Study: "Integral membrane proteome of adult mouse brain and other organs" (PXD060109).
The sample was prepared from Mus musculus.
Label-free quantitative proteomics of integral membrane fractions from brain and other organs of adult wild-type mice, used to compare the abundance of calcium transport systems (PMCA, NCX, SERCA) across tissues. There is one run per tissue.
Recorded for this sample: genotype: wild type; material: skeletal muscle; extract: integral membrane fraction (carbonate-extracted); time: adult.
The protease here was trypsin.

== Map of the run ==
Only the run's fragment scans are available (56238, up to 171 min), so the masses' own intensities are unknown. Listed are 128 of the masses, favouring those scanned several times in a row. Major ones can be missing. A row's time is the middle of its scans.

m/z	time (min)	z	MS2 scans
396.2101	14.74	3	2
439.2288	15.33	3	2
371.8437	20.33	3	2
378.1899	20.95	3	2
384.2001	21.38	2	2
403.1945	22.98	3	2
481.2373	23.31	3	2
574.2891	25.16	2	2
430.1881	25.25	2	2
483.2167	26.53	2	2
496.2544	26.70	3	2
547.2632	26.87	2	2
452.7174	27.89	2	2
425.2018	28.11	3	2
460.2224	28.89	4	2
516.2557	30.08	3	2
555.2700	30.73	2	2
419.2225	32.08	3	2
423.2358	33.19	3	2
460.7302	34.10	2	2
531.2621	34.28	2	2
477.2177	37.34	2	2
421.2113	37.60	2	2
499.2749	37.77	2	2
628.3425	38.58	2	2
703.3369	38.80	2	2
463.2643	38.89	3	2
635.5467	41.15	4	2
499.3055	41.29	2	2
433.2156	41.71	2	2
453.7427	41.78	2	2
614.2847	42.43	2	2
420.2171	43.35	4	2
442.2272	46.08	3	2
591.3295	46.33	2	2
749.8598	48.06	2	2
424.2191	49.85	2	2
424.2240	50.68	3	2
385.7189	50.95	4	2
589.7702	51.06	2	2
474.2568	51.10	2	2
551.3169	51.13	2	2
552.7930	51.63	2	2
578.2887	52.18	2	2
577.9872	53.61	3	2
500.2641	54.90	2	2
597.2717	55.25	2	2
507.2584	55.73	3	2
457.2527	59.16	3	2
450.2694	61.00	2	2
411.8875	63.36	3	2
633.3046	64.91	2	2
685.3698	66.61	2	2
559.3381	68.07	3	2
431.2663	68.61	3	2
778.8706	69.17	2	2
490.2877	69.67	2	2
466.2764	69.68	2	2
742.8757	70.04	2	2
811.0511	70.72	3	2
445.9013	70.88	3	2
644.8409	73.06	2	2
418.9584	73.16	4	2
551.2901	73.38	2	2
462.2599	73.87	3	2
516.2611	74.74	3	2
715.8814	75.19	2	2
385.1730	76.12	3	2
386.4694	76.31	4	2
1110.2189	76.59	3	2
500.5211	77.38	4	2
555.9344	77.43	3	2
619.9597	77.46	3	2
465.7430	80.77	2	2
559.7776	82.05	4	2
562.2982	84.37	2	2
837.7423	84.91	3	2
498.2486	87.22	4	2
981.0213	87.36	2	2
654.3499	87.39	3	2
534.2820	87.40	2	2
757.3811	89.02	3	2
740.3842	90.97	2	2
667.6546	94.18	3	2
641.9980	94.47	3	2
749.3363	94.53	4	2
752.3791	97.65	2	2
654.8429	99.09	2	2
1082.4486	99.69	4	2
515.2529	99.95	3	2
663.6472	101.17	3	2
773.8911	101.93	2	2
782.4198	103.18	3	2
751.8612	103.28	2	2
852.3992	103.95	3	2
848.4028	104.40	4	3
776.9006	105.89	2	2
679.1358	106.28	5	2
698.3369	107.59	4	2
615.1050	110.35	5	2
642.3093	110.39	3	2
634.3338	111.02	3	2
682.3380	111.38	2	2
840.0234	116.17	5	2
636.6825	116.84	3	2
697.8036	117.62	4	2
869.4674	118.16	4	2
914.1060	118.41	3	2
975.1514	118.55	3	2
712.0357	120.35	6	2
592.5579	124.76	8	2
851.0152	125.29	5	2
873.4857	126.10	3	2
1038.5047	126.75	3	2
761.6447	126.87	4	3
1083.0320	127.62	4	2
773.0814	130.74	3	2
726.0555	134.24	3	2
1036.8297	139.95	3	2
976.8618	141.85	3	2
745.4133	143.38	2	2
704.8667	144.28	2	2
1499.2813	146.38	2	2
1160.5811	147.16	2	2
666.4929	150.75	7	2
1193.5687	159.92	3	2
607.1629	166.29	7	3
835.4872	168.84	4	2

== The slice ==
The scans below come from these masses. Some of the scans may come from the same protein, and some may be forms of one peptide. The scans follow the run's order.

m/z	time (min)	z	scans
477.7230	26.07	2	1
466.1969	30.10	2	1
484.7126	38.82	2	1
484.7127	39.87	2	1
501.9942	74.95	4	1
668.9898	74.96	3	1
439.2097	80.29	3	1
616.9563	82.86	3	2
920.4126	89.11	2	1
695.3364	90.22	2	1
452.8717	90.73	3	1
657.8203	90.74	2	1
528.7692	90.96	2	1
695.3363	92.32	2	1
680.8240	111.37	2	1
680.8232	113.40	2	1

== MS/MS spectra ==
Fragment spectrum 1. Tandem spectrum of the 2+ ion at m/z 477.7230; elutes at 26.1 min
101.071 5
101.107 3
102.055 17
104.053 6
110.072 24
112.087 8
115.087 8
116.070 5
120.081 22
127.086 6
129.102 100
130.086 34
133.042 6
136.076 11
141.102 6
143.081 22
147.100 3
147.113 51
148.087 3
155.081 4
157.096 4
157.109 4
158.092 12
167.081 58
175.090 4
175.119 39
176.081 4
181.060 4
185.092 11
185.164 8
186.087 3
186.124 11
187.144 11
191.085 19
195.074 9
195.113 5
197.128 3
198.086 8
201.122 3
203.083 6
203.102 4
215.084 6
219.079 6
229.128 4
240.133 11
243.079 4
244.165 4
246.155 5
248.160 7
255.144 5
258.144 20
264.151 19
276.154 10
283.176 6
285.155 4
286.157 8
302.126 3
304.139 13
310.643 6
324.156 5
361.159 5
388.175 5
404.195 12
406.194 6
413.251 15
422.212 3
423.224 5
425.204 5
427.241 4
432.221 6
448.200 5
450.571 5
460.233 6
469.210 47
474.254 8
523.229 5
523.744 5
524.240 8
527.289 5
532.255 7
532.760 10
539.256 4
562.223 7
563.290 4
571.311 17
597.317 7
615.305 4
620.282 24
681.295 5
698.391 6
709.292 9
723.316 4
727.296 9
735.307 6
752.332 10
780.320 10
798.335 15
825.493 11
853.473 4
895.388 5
Ions assigned: 175.119 (y1 +R), 246.155 (y2 +A), 727.296 (y5 +C(cam)C(pam)F), 798.335 (y6 +A), 388.175 (b3 +RAC(cam)), 562.223 (b4 +C(pam)), 709.292 (b5 +F), 780.320 (b6 +A), 157.109 (y1-H2O), 158.092 (y1-NH3), 229.128 (y2-NH3), 681.295 (a5), 752.332 (a6), 469.210 (parent-NH3²⁺), 112.087 (imm(R-NH3)), 120.081 (imm(F)), 133.042 (imm(C(cam)))
Leading candidate: RAC(cam)C(pam)FAR, 75% / something else, 25%
Protein: Sarcoplasmic/endoplasmic reticulum calcium ATPase 1 (Atp2a1, Q8R429), if the peptide is right

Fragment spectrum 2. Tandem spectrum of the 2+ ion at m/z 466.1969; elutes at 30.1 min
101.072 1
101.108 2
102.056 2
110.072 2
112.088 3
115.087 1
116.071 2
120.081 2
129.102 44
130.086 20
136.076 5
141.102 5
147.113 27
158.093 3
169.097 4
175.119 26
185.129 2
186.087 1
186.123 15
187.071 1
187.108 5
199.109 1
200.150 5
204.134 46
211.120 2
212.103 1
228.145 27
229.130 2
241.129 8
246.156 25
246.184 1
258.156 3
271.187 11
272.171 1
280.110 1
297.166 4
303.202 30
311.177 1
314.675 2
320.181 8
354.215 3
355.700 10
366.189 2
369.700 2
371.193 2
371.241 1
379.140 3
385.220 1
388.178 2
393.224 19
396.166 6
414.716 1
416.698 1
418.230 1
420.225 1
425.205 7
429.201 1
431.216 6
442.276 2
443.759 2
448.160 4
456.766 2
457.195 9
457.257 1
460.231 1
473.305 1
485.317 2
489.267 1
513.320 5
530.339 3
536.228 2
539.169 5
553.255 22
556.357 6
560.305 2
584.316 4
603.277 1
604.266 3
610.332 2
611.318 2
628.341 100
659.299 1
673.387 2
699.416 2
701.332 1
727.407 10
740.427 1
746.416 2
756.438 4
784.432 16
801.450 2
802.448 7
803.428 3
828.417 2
Ions assigned: 175.119 (y1 +R), 246.156 (y2 +A), 393.224 (y3 +F), 553.255 (y4 +C(cam)), 228.145 (b2 +RA), 379.140 (b3 +C(triox)), 539.169 (b4 +C(cam)), 158.093 (y1-NH3), 229.130 (y2-NH3), 536.228 (y4-NH3), 211.120 (b2-NH3), 200.150 (a2), 457.195 (parent-H2O²⁺), 112.088 (imm(R-NH3)), 120.081 (imm(F))
Leading candidate: RAC(triox)C(cam)FAR, 90%
Protein: Sarcoplasmic/endoplasmic reticulum calcium ATPase 1 (Atp2a1, Q8R429)

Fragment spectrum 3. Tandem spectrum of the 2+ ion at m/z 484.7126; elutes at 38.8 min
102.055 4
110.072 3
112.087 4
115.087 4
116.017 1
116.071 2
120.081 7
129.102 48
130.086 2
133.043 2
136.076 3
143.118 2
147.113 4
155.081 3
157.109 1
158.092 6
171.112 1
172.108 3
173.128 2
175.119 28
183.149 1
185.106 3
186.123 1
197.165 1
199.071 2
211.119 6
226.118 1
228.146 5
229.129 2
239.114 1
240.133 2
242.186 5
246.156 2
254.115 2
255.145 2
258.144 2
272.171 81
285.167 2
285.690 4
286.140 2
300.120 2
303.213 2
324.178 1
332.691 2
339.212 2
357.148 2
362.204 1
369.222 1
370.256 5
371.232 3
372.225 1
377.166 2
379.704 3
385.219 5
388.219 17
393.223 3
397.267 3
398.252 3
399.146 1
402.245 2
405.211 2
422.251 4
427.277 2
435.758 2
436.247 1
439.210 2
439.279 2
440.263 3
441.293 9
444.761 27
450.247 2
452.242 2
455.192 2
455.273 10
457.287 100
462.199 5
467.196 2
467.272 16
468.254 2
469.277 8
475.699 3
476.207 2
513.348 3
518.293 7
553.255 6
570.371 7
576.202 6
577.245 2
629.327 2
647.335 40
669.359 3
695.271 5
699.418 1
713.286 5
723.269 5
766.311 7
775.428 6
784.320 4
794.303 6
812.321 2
Against scan 2, this peptide measures about 37.03 Da heavier. The peaks in common include that scan's y1, y2, y3 and y4. Moved by the same mass: that scan's b4 to 576.202.
Ions assigned: 175.119 (y1 +R), 246.156 (y2 +A), 393.223 (y3 +F), 553.255 (y4 +C(cam)), 713.286 (y5 +C(cam)), 357.148 (y5²⁺), 784.320 (y6 +A), 185.106 (b1 +(fo)-R), 576.202 (b4 +AC(cam)C(cam)), 723.269 (b5 +F), 794.303 (b6 +A), 158.092 (y1-NH3), 229.129 (y2-NH3), 239.114 (b2-NH3), 399.146 (b3-NH3), 157.109 (a1), 228.146 (a2), 695.271 (a5), 766.311 (a6), 112.087 (imm(R-NH3)), 120.081 (imm(F)), 133.043 (imm(C(cam)))
Leading candidate: (fo)-RAC(cam)C(cam)FAR, 75% / something else, 25%
Protein: Sarcoplasmic/endoplasmic reticulum calcium ATPase 1 (Atp2a1, Q8R429), if the peptide is right

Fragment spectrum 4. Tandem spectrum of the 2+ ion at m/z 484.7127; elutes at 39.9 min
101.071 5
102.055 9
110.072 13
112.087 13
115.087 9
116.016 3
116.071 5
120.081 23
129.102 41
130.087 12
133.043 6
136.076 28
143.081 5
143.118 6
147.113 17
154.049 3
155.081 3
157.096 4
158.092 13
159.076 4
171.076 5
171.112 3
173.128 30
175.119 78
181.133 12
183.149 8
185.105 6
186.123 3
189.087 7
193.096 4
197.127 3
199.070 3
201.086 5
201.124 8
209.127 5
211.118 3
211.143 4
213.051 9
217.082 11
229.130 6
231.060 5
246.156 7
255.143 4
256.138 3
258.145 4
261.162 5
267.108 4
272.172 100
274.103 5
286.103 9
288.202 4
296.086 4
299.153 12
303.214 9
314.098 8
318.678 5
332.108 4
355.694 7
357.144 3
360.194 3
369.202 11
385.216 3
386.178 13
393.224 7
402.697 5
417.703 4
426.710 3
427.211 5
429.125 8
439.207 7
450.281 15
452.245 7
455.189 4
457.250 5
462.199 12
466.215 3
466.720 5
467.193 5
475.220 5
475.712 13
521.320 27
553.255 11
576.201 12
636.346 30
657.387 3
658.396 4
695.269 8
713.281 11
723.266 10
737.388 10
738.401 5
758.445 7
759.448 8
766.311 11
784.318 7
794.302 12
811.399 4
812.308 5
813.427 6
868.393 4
Compared with scan 2, the neutral mass is about 37.03 Da heavier. Shared peaks include scan 2's y1, y2, y3 and y4. Shifted by that mass: scan 2's b4 to 576.201.
Ions assigned: 175.119 (y1 +R), 246.156 (y2 +A), 393.224 (y3 +F), 553.255 (y4 +C(cam)), 713.281 (y5 +C(cam)), 357.144 (y5²⁺), 784.318 (y6 +A), 185.105 (b1 +(fo)-R), 256.138 (b2 +A), 576.201 (b4 +C(cam)C(cam)), 723.266 (b5 +F), 794.302 (b6 +A), 158.092 (y1-NH3), 229.130 (y2-NH3), 695.269 (a5), 766.311 (a6), 475.712 (parent-H2O²⁺), 112.087 (imm(R-NH3)), 120.081 (imm(F)), 133.043 (imm(C(cam)))
Leading candidate: (fo)-RAC(cam)C(cam)FAR, 75% / something else, 25%
Protein: Sarcoplasmic/endoplasmic reticulum calcium ATPase 1 (Atp2a1, Q8R429), if the peptide is right

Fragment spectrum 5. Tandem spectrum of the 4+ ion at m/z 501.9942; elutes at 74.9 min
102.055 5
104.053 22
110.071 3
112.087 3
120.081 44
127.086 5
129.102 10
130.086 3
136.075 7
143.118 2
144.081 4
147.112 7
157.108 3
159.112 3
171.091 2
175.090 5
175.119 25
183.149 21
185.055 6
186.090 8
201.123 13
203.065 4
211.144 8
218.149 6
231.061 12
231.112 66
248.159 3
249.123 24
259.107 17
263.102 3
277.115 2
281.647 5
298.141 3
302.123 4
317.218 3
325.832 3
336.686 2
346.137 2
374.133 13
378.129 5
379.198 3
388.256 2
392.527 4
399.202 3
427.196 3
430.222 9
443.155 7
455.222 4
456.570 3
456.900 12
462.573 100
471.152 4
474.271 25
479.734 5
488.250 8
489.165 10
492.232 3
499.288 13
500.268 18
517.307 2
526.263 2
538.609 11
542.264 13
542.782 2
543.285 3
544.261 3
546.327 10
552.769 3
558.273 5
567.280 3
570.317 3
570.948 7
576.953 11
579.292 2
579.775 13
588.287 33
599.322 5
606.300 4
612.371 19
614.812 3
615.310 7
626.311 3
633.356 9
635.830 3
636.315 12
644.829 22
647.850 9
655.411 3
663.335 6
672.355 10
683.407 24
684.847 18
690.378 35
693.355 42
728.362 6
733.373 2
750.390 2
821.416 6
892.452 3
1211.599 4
Ions assigned: 175.119 (y1 +R), 281.647 (y4²⁺ +AC(cam)R), 231.112 (y5³⁺ +E), 488.250 (y7²⁺ +QR), 325.832 (y7³⁺), 552.769 (y8²⁺ +E), 588.287 (y9²⁺ +A), 392.527 (y9³⁺), 644.829 (y10²⁺ +L), 430.222 (y10³⁺), 693.355 (y11²⁺ +P), 462.573 (y11³⁺), 500.268 (y12³⁺ +L), 538.609 (y13³⁺ +D), 576.953 (y14³⁺ +D), 277.115 (b2 +EF), 157.108 (y1-H2O), 479.734 (y7-NH3²⁺), 579.775 (y9-NH3²⁺), 635.830 (y10-H2O²⁺), 636.315 (y10-NH3²⁺), 684.847 (y11-NH3²⁺), 259.107 (b2-H2O), 374.133 (b3-H2O), 489.165 (b4-H2O), 102.055 (a1), 249.123 (a2), 183.149 (int LP-CO), 203.065 (int DD-CO), 211.144 (int LP), 231.061 (int DD), 263.102 (int FD), 378.129 (int FDD), 112.087 (imm(R-NH3)), 120.081 (imm(F))
Leading candidate: EFDDLPLAEQREAC(cam)RR, 99%
Protein: Sarcoplasmic/endoplasmic reticulum calcium ATPase 1 (Atp2a1, Q8R429)
Likely interfering peptide: KAEIGIAMGSGTAVAK (3+, m/z 501.94): 147.112 (y1), 218.149 (y2), 317.218 (y3), 388.256 (y4), 499.288 (b5), 546.327 (y6), 612.371 (b6), 633.356 (y7), 683.407 (b7), 690.378 (y8), 821.416 (y9), 892.452 (y10)

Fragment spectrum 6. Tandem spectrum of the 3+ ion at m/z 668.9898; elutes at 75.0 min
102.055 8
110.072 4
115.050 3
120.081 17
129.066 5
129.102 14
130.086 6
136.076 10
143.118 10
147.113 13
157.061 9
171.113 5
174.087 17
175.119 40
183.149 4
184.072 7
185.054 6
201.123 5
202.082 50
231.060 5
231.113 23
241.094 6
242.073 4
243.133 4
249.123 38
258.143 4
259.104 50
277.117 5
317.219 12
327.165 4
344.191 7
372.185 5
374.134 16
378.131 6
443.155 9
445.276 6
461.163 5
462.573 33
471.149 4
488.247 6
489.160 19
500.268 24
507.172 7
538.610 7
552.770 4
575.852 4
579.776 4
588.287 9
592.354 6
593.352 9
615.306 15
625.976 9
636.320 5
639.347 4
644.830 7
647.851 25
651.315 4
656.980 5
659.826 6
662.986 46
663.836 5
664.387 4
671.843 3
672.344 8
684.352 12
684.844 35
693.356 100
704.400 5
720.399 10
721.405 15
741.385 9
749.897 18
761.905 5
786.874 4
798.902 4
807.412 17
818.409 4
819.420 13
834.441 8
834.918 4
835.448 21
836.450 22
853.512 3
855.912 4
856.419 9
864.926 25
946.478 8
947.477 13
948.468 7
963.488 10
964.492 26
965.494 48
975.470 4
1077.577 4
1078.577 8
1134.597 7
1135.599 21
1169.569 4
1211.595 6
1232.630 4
Same neutral mass as scan 5, in a different charge state and at about the same time. Shared peaks include scan 5's b2, y1, y7²⁺, y8²⁺, y9²⁺, y10²⁺, y11²⁺ and y13³⁺.
Ions assigned: 175.119 (y1 +R), 488.247 (y7²⁺), 552.770 (y8²⁺ +E), 588.287 (y9²⁺ +A), 644.830 (y10²⁺ +L), 693.356 (y11²⁺ +P), 749.897 (y12²⁺ +L), 807.412 (y13²⁺ +D), 538.610 (y13³⁺), 864.926 (y14²⁺ +D), 625.976 (y15³⁺ +F), 277.117 (b2 +EF), 507.172 (b4 +DD), 579.776 (y9-NH3²⁺), 636.320 (y10-NH3²⁺), 684.352 (y11-H2O²⁺), 684.844 (y11-NH3²⁺), 741.385 (y12-NH3²⁺), 798.902 (y13-NH3²⁺), 855.912 (y14-H2O²⁺), 856.419 (y14-NH3²⁺), 259.104 (b2-H2O), 374.134 (b3-H2O), 489.160 (b4-H2O), 102.055 (a1), 249.123 (a2), 662.986 (parent-H2O³⁺), 231.060 (int DD), 378.131 (int FDD), 120.081 (imm(F))
Leading candidate: EFDDLPLAEQREAC(cam)RR, 99%
Protein: Sarcoplasmic/endoplasmic reticulum calcium ATPase 1 (Atp2a1, Q8R429)
Likely interfering peptide: NSGIENGAFQGLK (2+, m/z 667.84): 147.113 (y1), 202.082 (b2), 317.219 (y3), 372.185 (b4), 445.276 (y4), 720.399 (y7), 834.441 (y8), 963.488 (y9)

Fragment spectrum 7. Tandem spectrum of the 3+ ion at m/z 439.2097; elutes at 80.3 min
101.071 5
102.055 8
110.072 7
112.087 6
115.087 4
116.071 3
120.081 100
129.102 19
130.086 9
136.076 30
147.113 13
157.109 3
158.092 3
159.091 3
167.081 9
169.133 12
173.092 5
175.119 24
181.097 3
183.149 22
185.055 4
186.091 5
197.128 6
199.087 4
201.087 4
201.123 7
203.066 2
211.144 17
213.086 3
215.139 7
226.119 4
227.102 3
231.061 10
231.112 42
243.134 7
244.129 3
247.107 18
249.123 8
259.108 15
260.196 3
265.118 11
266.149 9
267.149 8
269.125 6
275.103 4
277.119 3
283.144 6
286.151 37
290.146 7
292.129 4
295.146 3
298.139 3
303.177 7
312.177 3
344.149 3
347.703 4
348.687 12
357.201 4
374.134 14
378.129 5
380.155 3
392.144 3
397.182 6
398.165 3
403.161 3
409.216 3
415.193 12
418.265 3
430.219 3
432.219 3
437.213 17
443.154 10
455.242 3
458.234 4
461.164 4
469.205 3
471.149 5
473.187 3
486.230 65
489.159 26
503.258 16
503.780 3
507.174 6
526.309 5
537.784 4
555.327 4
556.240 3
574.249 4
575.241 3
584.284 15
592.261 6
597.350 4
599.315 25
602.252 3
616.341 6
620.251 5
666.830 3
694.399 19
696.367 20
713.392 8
Ions assigned: no ion series assigned
Leading candidate: none found

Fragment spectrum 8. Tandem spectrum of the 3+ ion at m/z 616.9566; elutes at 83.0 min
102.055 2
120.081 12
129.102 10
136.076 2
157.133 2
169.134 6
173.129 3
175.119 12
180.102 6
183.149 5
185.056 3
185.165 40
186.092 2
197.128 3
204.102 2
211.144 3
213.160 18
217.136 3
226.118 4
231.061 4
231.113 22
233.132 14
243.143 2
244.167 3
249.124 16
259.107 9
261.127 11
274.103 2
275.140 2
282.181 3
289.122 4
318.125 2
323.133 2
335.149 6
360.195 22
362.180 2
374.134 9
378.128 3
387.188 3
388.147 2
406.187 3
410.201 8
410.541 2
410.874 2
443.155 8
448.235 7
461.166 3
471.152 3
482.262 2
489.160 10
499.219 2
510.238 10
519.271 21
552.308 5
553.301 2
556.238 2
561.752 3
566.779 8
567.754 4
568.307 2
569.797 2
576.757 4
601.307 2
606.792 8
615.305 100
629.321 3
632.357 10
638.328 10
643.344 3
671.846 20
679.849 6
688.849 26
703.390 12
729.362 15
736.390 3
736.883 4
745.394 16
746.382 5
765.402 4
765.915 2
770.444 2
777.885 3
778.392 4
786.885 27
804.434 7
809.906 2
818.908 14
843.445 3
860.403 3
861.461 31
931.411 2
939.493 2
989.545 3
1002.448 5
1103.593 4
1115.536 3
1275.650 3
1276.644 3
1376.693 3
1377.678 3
Relative to scan 6, this peptide measures about 156.10 Da lighter. Recurring here: that scan's y1. Moved by the same mass, divided by the ion's charge: scan 6's y7²⁺ to 410.201 (y6²⁺ here), y9²⁺ to 510.238 (y8²⁺ here), y10²⁺ to 566.779 (y9²⁺ here), y11²⁺ to 615.305 (y10²⁺ here), y12²⁺ to 671.846 (y11²⁺ here).
Ions assigned: 175.119 (y1 +R), 335.149 (y2 +C(cam)), 406.187 (y3 +A), 410.201 (y6²⁺ +QRE), 510.238 (y8²⁺ +AE), 566.779 (y9²⁺ +L), 615.305 (y10²⁺ +P), 671.846 (y11²⁺ +L), 729.362 (y12²⁺ +D), 860.403 (y14²⁺ +FD), 318.125 (y2-NH3), 931.411 (y7-NH3), 1002.448 (y8-NH3), 1115.536 (y9-NH3), 606.792 (y10-NH3²⁺), 259.107 (b2-H2O), 374.134 (b3-H2O), 489.160 (b4-H2O), 102.055 (a1), 249.124 (a2), 282.181 (int PLA), 378.128 (int FDD), 120.081 (imm(F))
Leading candidate: EFDDLPLAEQREAC(cam)R, 99%
Protein: Sarcoplasmic/endoplasmic reticulum calcium ATPase 1 (Atp2a1, Q8R429)

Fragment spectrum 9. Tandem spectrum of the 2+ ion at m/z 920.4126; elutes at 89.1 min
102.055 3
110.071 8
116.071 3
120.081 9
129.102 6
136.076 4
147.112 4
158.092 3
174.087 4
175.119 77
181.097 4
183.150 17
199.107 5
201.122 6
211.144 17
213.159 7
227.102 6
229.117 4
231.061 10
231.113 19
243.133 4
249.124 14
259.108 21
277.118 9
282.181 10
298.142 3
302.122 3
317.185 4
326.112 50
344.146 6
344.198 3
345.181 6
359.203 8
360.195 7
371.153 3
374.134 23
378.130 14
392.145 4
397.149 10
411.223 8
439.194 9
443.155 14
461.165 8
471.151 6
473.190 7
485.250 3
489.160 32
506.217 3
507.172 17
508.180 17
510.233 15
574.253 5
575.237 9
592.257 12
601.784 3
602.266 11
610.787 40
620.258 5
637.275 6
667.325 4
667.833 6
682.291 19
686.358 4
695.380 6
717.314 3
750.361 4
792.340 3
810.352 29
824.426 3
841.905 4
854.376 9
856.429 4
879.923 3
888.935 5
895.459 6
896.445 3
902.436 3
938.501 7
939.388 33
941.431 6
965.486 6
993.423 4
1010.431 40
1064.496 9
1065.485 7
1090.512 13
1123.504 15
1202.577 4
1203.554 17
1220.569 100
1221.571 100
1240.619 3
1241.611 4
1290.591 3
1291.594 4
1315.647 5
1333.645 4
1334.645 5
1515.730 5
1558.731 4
Compared with scan 8, the neutral mass is about 9.04 Da lighter. Shared peaks include that scan's y1. Moved by the same mass, divided by the ion's charge: that scan's y2 to 326.112, y3 to 397.149, y10²⁺ to 610.787, y11²⁺ to 667.325.
Ions assigned: 175.119 (y1 +R), 326.112 (y2 +C(triox)), 397.149 (y3 +A), 682.291 (y5 +RE), 810.352 (y6 +Q), 939.388 (y7 +E), 1010.431 (y8 +A), 1123.504 (y9 +L), 1220.569 (y10 +P), 610.787 (y10²⁺), 1333.645 (y11 +L), 667.325 (y11²⁺), 277.118 (b2 +EF), 392.145 (b3 +D), 507.172 (b4 +D), 620.258 (b5 +L), 717.314 (b6 +P), 158.092 (y1-NH3), 508.180 (y4-H2O), 792.340 (y6-H2O), 1203.554 (y10-NH3), 601.784 (y10-H2O²⁺), 1315.647 (y11-H2O), 259.108 (b2-H2O), 374.134 (b3-H2O), 489.160 (b4-H2O), 102.055 (a1), 249.124 (a2), 592.257 (a5), 183.150 (int LP-CO), 201.122 (int DL-CO), 211.144 (int LP), 229.117 (int DL), 231.061 (int DD), 282.181 (int PLA), 344.146 (int DDL), 378.130 (int FDD), 411.223 (int PLAE), 485.250 (int AEQR), 695.380 (int PLAEQR), 120.081 (imm(F)), 667.833 (y11²⁺ iso1), 1221.571 (y10 iso1), 1334.645 (y11 iso1)
Leading candidate: EFDDLPLAEQREAC(triox)R, 90%
Protein: Sarcoplasmic/endoplasmic reticulum calcium ATPase 1 (Atp2a1, Q8R429)

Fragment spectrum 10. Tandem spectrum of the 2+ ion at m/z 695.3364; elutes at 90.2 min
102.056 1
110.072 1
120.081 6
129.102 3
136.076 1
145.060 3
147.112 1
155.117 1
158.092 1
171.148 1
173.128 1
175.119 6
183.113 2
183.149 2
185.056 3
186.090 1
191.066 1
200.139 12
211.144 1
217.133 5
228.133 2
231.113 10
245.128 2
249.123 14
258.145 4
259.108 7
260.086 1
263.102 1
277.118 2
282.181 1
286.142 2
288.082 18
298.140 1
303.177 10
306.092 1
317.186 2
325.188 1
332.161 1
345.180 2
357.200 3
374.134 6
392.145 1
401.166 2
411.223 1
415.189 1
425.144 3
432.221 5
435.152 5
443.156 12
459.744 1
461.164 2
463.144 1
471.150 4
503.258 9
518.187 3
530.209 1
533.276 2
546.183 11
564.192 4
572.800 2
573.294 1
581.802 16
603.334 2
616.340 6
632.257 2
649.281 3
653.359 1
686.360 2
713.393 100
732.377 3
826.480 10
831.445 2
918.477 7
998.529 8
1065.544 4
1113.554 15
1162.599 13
Relative to scan 9, the neutral mass is about 450.15 Da lighter. The peaks in common include scan 9's b2, b3 and y1.
Ions assigned: 175.119 (y1 +R), 303.177 (y2 +Q), 432.221 (y3 +E), 503.258 (y4 +A), 616.340 (y5 +L), 713.393 (y6 +P), 357.200 (y6²⁺), 826.480 (y7 +L), 998.529 (y8 +D(cam)), 1113.554 (y9 +D), 277.118 (b2 +EF), 392.145 (b3 +D), 564.192 (b4 +D(cam)), 158.092 (y1-NH3), 415.189 (y3-NH3), 259.108 (b2-H2O), 374.134 (b3-H2O), 546.183 (b4-H2O), 102.056 (a1), 249.123 (a2), 183.149 (int LP-CO), 211.144 (int LP), 258.145 (int D(cam)L-CO), 260.086 (int DD(cam)-CO), 263.102 (int FD), 282.181 (int PLA), 286.142 (int D(cam)L), 288.082 (int DD(cam)), 401.166 (int DD(cam)L), 411.223 (int PLAE), 435.152 (int FDD(cam)), 120.081 (imm(F))
Leading candidate: EFDD(cam)LPLAEQR, 90%
Protein: Sarcoplasmic/endoplasmic reticulum calcium ATPase 1 (Atp2a1, Q8R429)

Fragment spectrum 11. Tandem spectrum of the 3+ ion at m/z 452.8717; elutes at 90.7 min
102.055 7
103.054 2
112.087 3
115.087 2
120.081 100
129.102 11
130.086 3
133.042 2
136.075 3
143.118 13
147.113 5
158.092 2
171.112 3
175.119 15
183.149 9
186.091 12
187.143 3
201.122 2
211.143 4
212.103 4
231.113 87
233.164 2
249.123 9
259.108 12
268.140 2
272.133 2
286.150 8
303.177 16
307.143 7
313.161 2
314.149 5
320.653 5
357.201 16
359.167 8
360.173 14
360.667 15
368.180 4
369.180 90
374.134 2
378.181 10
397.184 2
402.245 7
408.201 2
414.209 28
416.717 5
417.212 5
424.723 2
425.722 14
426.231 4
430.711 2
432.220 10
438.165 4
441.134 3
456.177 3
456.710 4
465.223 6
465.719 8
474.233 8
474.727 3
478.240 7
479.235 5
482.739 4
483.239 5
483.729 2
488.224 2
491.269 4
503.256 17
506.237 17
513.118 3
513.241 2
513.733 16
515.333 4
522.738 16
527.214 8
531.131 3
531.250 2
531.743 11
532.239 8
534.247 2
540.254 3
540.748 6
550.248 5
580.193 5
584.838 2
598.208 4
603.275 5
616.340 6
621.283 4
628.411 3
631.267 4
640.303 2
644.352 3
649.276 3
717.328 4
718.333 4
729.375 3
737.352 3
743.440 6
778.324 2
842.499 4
Compared with scan 8, this peptide measures about 492.25 Da lighter. The peaks in common include scan 8's y1. Shifted by that mass, divided by the ion's charge: scan 8's y9²⁺ to 320.653 (y5²⁺ here), y10²⁺ to 369.180 (y6²⁺ here), y11²⁺ to 425.722 (y7²⁺ here), y12²⁺ to 483.239 (y8²⁺ here).
Ions assigned: 175.119 (y1 +R), 303.177 (y2 +Q), 456.177 (y3 +E(al)), 527.214 (y4 +A), 640.303 (y5 +L), 320.653 (y5²⁺), 737.352 (y6 +P), 369.180 (y6²⁺), 425.722 (y7²⁺ +L), 483.239 (y8²⁺ +D), 540.748 (y9²⁺ +D), 158.092 (y1-NH3), 286.150 (y2-NH3), 438.165 (y3-H2O), 360.173 (y6-H2O²⁺), 360.667 (y6-NH3²⁺), 416.717 (y7-H2O²⁺), 417.212 (y7-NH3²⁺), 474.233 (y8-H2O²⁺), 474.727 (y8-NH3²⁺), 531.743 (y9-H2O²⁺), 532.239 (y9-NH3²⁺), 259.108 (b2-H2O), 374.134 (b3-H2O), 102.055 (a1), 249.123 (a2), 183.149 (int LP-CO), 211.143 (int LP), 112.087 (imm(R-NH3)), 120.081 (imm(F))
Leading candidate: EFDDLPLAEQR plus an aluminium ion in place of three protons (+23.958 Da), site not determined, 90%
Protein: Sarcoplasmic/endoplasmic reticulum calcium ATPase 1 (Atp2a1, Q8R429)

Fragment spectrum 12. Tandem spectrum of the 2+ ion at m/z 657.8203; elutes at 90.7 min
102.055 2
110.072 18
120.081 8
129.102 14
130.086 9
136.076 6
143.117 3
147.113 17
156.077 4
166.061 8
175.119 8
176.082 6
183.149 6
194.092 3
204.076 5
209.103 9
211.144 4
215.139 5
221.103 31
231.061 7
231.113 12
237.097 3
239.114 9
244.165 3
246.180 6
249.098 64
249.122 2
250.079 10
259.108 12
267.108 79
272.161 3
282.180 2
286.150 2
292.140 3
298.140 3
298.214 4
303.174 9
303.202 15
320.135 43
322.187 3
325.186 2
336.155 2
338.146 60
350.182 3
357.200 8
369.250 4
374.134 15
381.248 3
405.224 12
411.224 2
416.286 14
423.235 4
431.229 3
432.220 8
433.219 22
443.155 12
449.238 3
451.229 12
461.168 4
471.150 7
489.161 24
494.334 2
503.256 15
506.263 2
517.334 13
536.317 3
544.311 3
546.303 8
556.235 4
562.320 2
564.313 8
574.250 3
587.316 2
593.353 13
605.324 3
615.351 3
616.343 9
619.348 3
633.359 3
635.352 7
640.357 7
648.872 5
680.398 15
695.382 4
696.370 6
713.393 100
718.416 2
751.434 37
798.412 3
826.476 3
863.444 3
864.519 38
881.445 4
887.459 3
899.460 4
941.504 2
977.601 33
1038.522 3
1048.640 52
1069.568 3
Relative to scan 10, this peptide measures about 75.03 Da lighter. Shared peaks include scan 10's y1, y2, y3, y4, y5, y6, y6²⁺ and y7. Shifted by that mass: scan 10's b4 to 489.161, y9 to 1038.522.
Ions assigned: 175.119 (y1 +R), 303.174 (y2 +Q), 432.220 (y3 +E), 503.256 (y4 +A), 616.343 (y5 +L), 713.393 (y6 +P), 357.200 (y6²⁺), 826.476 (y7 +L), 941.504 (y8 +D), 1038.522 (y9 +D(-h2o)), 374.134 (b3 +EFD(-h2o)), 489.161 (b4 +D), 286.150 (y2-NH3), 695.382 (y6-H2O), 696.370 (y6-NH3), 259.108 (b2-H2O), 471.150 (b4-H2O), 102.055 (a1), 249.122 (a2), 461.168 (a4), 282.180 (int PLA), 411.224 (int PLAE), 120.081 (imm(F))
Leading candidate: EFD(-h2o)DLPLAEQR, 70% / E(-h2o)FDDLPLAEQR, 10% / EFDD(-h2o)LPLAEQR, 5%
Localization is not certain.
Protein: Sarcoplasmic/endoplasmic reticulum calcium ATPase 1 (Atp2a1, Q8R429)

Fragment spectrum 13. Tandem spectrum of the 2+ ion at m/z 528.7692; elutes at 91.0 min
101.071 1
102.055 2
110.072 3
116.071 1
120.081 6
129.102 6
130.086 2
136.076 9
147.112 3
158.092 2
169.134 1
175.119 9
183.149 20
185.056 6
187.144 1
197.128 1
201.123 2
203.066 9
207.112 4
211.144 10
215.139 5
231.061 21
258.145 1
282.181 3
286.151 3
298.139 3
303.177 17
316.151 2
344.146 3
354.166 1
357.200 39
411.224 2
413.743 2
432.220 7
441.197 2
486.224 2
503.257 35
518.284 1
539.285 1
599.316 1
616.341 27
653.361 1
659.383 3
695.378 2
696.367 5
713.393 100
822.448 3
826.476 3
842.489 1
Compared with scan 10, the neutral mass is about 333.13 Da lighter. The peaks in common include that scan's y1, y2, y3, y4, y5, y6, y6²⁺ and y7. Shifted by that mass: scan 10's b4 to 231.061 (b2 here).
Ions assigned: 175.119 (y1 +R), 303.177 (y2 +Q), 432.220 (y3 +E), 503.257 (y4 +A), 616.341 (y5 +L), 713.393 (y6 +P), 357.200 (y6²⁺), 826.476 (y7 +L), 413.743 (y7²⁺), 231.061 (b2 +DD), 344.146 (b3 +L), 441.197 (b4 +P), 158.092 (y1-NH3), 286.151 (y2-NH3), 599.316 (y5-NH3), 695.378 (y6-H2O), 696.367 (y6-NH3), 203.066 (a2), 316.151 (a3), 183.149 (int LP-CO), 211.144 (int LP), 282.181 (int PLA), 411.224 (int PLAE), 539.285 (int PLAEQ), 101.071 (imm(Q)), 102.055 (imm(E))
Leading candidate: DDLPLAEQR, 99%
Protein: Sarcoplasmic/endoplasmic reticulum calcium ATPase 1 (Atp2a1, Q8R429)

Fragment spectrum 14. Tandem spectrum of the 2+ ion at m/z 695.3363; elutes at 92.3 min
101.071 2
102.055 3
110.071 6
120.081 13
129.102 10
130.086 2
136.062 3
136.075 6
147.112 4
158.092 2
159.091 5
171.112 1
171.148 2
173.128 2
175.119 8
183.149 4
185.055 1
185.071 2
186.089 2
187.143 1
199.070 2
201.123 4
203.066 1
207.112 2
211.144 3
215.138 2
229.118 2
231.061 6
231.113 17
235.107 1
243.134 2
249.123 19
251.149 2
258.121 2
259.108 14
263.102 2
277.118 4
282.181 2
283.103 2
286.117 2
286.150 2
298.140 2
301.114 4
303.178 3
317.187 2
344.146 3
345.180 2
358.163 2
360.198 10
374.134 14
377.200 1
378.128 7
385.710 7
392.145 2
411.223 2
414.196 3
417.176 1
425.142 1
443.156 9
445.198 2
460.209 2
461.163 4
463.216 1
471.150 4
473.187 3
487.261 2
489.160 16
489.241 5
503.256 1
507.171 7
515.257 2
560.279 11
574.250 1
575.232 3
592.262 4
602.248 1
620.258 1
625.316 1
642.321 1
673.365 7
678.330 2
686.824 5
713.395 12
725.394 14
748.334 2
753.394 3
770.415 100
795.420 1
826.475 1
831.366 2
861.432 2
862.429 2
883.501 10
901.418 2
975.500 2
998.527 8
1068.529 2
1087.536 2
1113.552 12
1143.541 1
The same precursor as scan 10, but 2 min later. A modification may sit on another residue here, which would move the fragments between the two sites. Shared peaks include scan 10's b2, b3, y1, y2, y8 and y9.
Ions assigned: 175.119 (y1 +R), 303.178 (y2 +Q), 489.241 (y3 +E(cam)), 560.279 (y4 +A), 673.365 (y5 +L), 770.415 (y6 +P), 385.710 (y6²⁺), 883.501 (y7 +L), 998.527 (y8 +D), 1113.552 (y9 +D), 277.118 (b2 +EF), 392.145 (b3 +D), 507.171 (b4 +D), 620.258 (b5 +L), 158.092 (y1-NH3), 286.150 (y2-NH3), 753.394 (y6-NH3), 377.200 (y6-NH3²⁺), 259.108 (b2-H2O), 374.134 (b3-H2O), 489.160 (b4-H2O), 602.248 (b5-H2O), 102.055 (a1), 249.123 (a2), 592.262 (a5), 686.824 (parent-NH3²⁺), 183.149 (int LP-CO), 201.123 (int DL-CO), 203.066 (int DD-CO), 211.144 (int LP), 229.118 (int DL), 231.061 (int DD), 235.107 (int FD-CO), 263.102 (int FD), 282.181 (int PLA), 344.146 (int DDL), 378.128 (int FDD), 101.071 (imm(Q)), 120.081 (imm(F))
Leading candidate: EFDDLPLAE(cam)QR, 75% / something else, 25%
Protein: Sarcoplasmic/endoplasmic reticulum calcium ATPase 1 (Atp2a1, Q8R429), if the peptide is right

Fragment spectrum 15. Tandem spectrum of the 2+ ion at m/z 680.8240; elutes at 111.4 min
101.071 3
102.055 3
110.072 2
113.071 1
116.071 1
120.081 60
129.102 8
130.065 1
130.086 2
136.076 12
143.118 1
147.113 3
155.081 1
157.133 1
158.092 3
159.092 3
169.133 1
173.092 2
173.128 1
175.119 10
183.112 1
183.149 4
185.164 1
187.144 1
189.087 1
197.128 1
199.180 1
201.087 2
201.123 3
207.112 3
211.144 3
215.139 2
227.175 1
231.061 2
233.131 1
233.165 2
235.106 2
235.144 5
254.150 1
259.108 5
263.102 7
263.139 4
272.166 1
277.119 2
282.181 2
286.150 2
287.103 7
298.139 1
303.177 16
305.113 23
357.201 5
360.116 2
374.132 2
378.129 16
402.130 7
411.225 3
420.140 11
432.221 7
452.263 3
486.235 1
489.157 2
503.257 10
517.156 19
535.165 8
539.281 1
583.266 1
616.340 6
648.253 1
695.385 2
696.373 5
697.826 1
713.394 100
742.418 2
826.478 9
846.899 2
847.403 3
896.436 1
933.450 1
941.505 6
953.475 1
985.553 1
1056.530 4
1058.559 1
Against scan 10, the neutral mass is about 29.02 Da lighter. Shared peaks include that scan's y1, y2, y3, y4, y5, y6, y6²⁺ and y7. Moved by the same mass: scan 10's b4 to 535.165.
Ions assigned: 175.119 (y1 +R), 303.177 (y2 +Q), 432.221 (y3 +E), 503.257 (y4 +A), 616.340 (y5 +L), 713.394 (y6 +P), 357.201 (y6²⁺), 826.478 (y7 +L), 941.505 (y8 +D), 1056.530 (y9 +D), 305.113 (b2 +(fo)-EF), 420.140 (b3 +D), 535.165 (b4 +D), 648.253 (b5 +L), 158.092 (y1-NH3), 286.150 (y2-NH3), 486.235 (y4-NH3), 695.385 (y6-H2O), 696.373 (y6-NH3), 287.103 (b2-H2O), 402.130 (b3-H2O), 517.156 (b4-H2O), 277.119 (a2), 173.092 (int AE-CO), 183.149 (int LP-CO), 201.087 (int AE), 211.144 (int LP), 231.061 (int DD), 235.106 (int FD-CO), 263.102 (int FD), 282.181 (int PLA), 378.129 (int FDD), 411.225 (int PLAE), 539.281 (int PLAEQ), 101.071 (imm(Q)), 102.055 (imm(E)), 120.081 (imm(F))
Leading candidate: (fo)-EFDDLPLAEQR, 75% / something else, 25%
Protein: Sarcoplasmic/endoplasmic reticulum calcium ATPase 1 (Atp2a1, Q8R429), if the peptide is right

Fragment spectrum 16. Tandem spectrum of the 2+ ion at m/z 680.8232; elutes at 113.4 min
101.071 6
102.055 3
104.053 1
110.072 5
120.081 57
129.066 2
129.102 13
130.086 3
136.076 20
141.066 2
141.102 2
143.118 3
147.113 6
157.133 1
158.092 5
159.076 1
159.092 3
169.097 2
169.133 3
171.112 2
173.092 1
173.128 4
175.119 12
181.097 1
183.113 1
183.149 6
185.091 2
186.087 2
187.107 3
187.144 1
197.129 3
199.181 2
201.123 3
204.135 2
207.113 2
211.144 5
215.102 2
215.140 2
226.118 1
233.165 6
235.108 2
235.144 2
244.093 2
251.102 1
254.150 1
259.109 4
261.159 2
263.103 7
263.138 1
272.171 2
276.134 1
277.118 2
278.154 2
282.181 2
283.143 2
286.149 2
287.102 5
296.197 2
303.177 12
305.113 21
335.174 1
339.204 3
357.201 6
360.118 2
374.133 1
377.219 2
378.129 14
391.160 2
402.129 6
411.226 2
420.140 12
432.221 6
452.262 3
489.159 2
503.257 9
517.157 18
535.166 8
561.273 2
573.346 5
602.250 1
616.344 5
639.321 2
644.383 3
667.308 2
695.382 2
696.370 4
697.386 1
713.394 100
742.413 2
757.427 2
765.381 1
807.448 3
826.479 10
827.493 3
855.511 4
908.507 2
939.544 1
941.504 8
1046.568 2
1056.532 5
Compared with scan 10, the neutral mass is about 29.03 Da lighter. The peaks in common include that scan's y1, y2, y3, y4, y5, y6, y6²⁺ and y7. Shifted by that mass: that scan's b4 to 535.166.
Ions assigned: 175.119 (y1 +R), 303.177 (y2 +Q), 432.221 (y3 +E), 503.257 (y4 +A), 616.344 (y5 +L), 713.394 (y6 +P), 357.201 (y6²⁺), 826.479 (y7 +L), 941.504 (y8 +D), 1056.532 (y9 +D), 305.113 (b2 +(fo)-EF), 420.140 (b3 +D), 535.166 (b4 +D), 158.092 (y1-NH3), 286.149 (y2-NH3), 695.382 (y6-H2O), 696.370 (y6-NH3), 287.102 (b2-H2O), 402.129 (b3-H2O), 517.157 (b4-H2O), 277.118 (a2), 183.149 (int LP-CO), 211.144 (int LP), 235.108 (int FD-CO), 263.103 (int FD), 282.181 (int PLA), 378.129 (int FDD), 411.226 (int PLAE), 101.071 (imm(Q)), 102.055 (imm(E)), 120.081 (imm(F))
Leading candidate: (fo)-EFDDLPLAEQR, 75% / something else, 25%
Protein: Sarcoplasmic/endoplasmic reticulum calcium ATPase 1 (Atp2a1, Q8R429), if the peptide is right

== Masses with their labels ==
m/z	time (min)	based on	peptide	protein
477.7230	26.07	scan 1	RAC(cam)C(pam)FAR (uncertain)	Atp2a1, if the peptide is right
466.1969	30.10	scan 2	RAC(triox)C(cam)FAR	Atp2a1
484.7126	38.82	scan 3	(fo)-RAC(cam)C(cam)FAR (uncertain)	Atp2a1, if the peptide is right
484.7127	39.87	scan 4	(fo)-RAC(cam)C(cam)FAR (uncertain)	Atp2a1, if the peptide is right
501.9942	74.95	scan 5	EFDDLPLAEQREAC(cam)RR	Atp2a1
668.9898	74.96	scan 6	EFDDLPLAEQREAC(cam)RR	Atp2a1
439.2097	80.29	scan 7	unlabelled	-
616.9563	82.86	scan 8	EFDDLPLAEQREAC(cam)R	Atp2a1
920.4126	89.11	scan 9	EFDDLPLAEQREAC(triox)R	Atp2a1
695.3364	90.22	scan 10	EFDD(cam)LPLAEQR	Atp2a1
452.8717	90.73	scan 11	EFDDLPLAEQR and an aluminium ion in place of three protons (+23.958 Da), position not fixed by the fragments	Atp2a1
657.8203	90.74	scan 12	EFD(-h2o)DLPLAEQR (site uncertain)	Atp2a1
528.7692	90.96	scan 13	DDLPLAEQR	Atp2a1
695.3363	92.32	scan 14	EFDDLPLAE(cam)QR (uncertain)	Atp2a1, if the peptide is right
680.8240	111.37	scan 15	(fo)-EFDDLPLAEQR (uncertain)	Atp2a1, if the peptide is right
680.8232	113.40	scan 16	(fo)-EFDDLPLAEQR (uncertain)	Atp2a1, if the peptide is right

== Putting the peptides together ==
- Scans 2, 5, 6, 8, 9, 10, 11, 12 and 13: 5 peptides of Sarcoplasmic/endoplasmic reticulum calcium ATPase 1 (Atp2a1, Q8R429). These scans cover residues 657-678 of its 994 residues. Scans 1, 3, 4, 14, 15 and 16 may belong here too.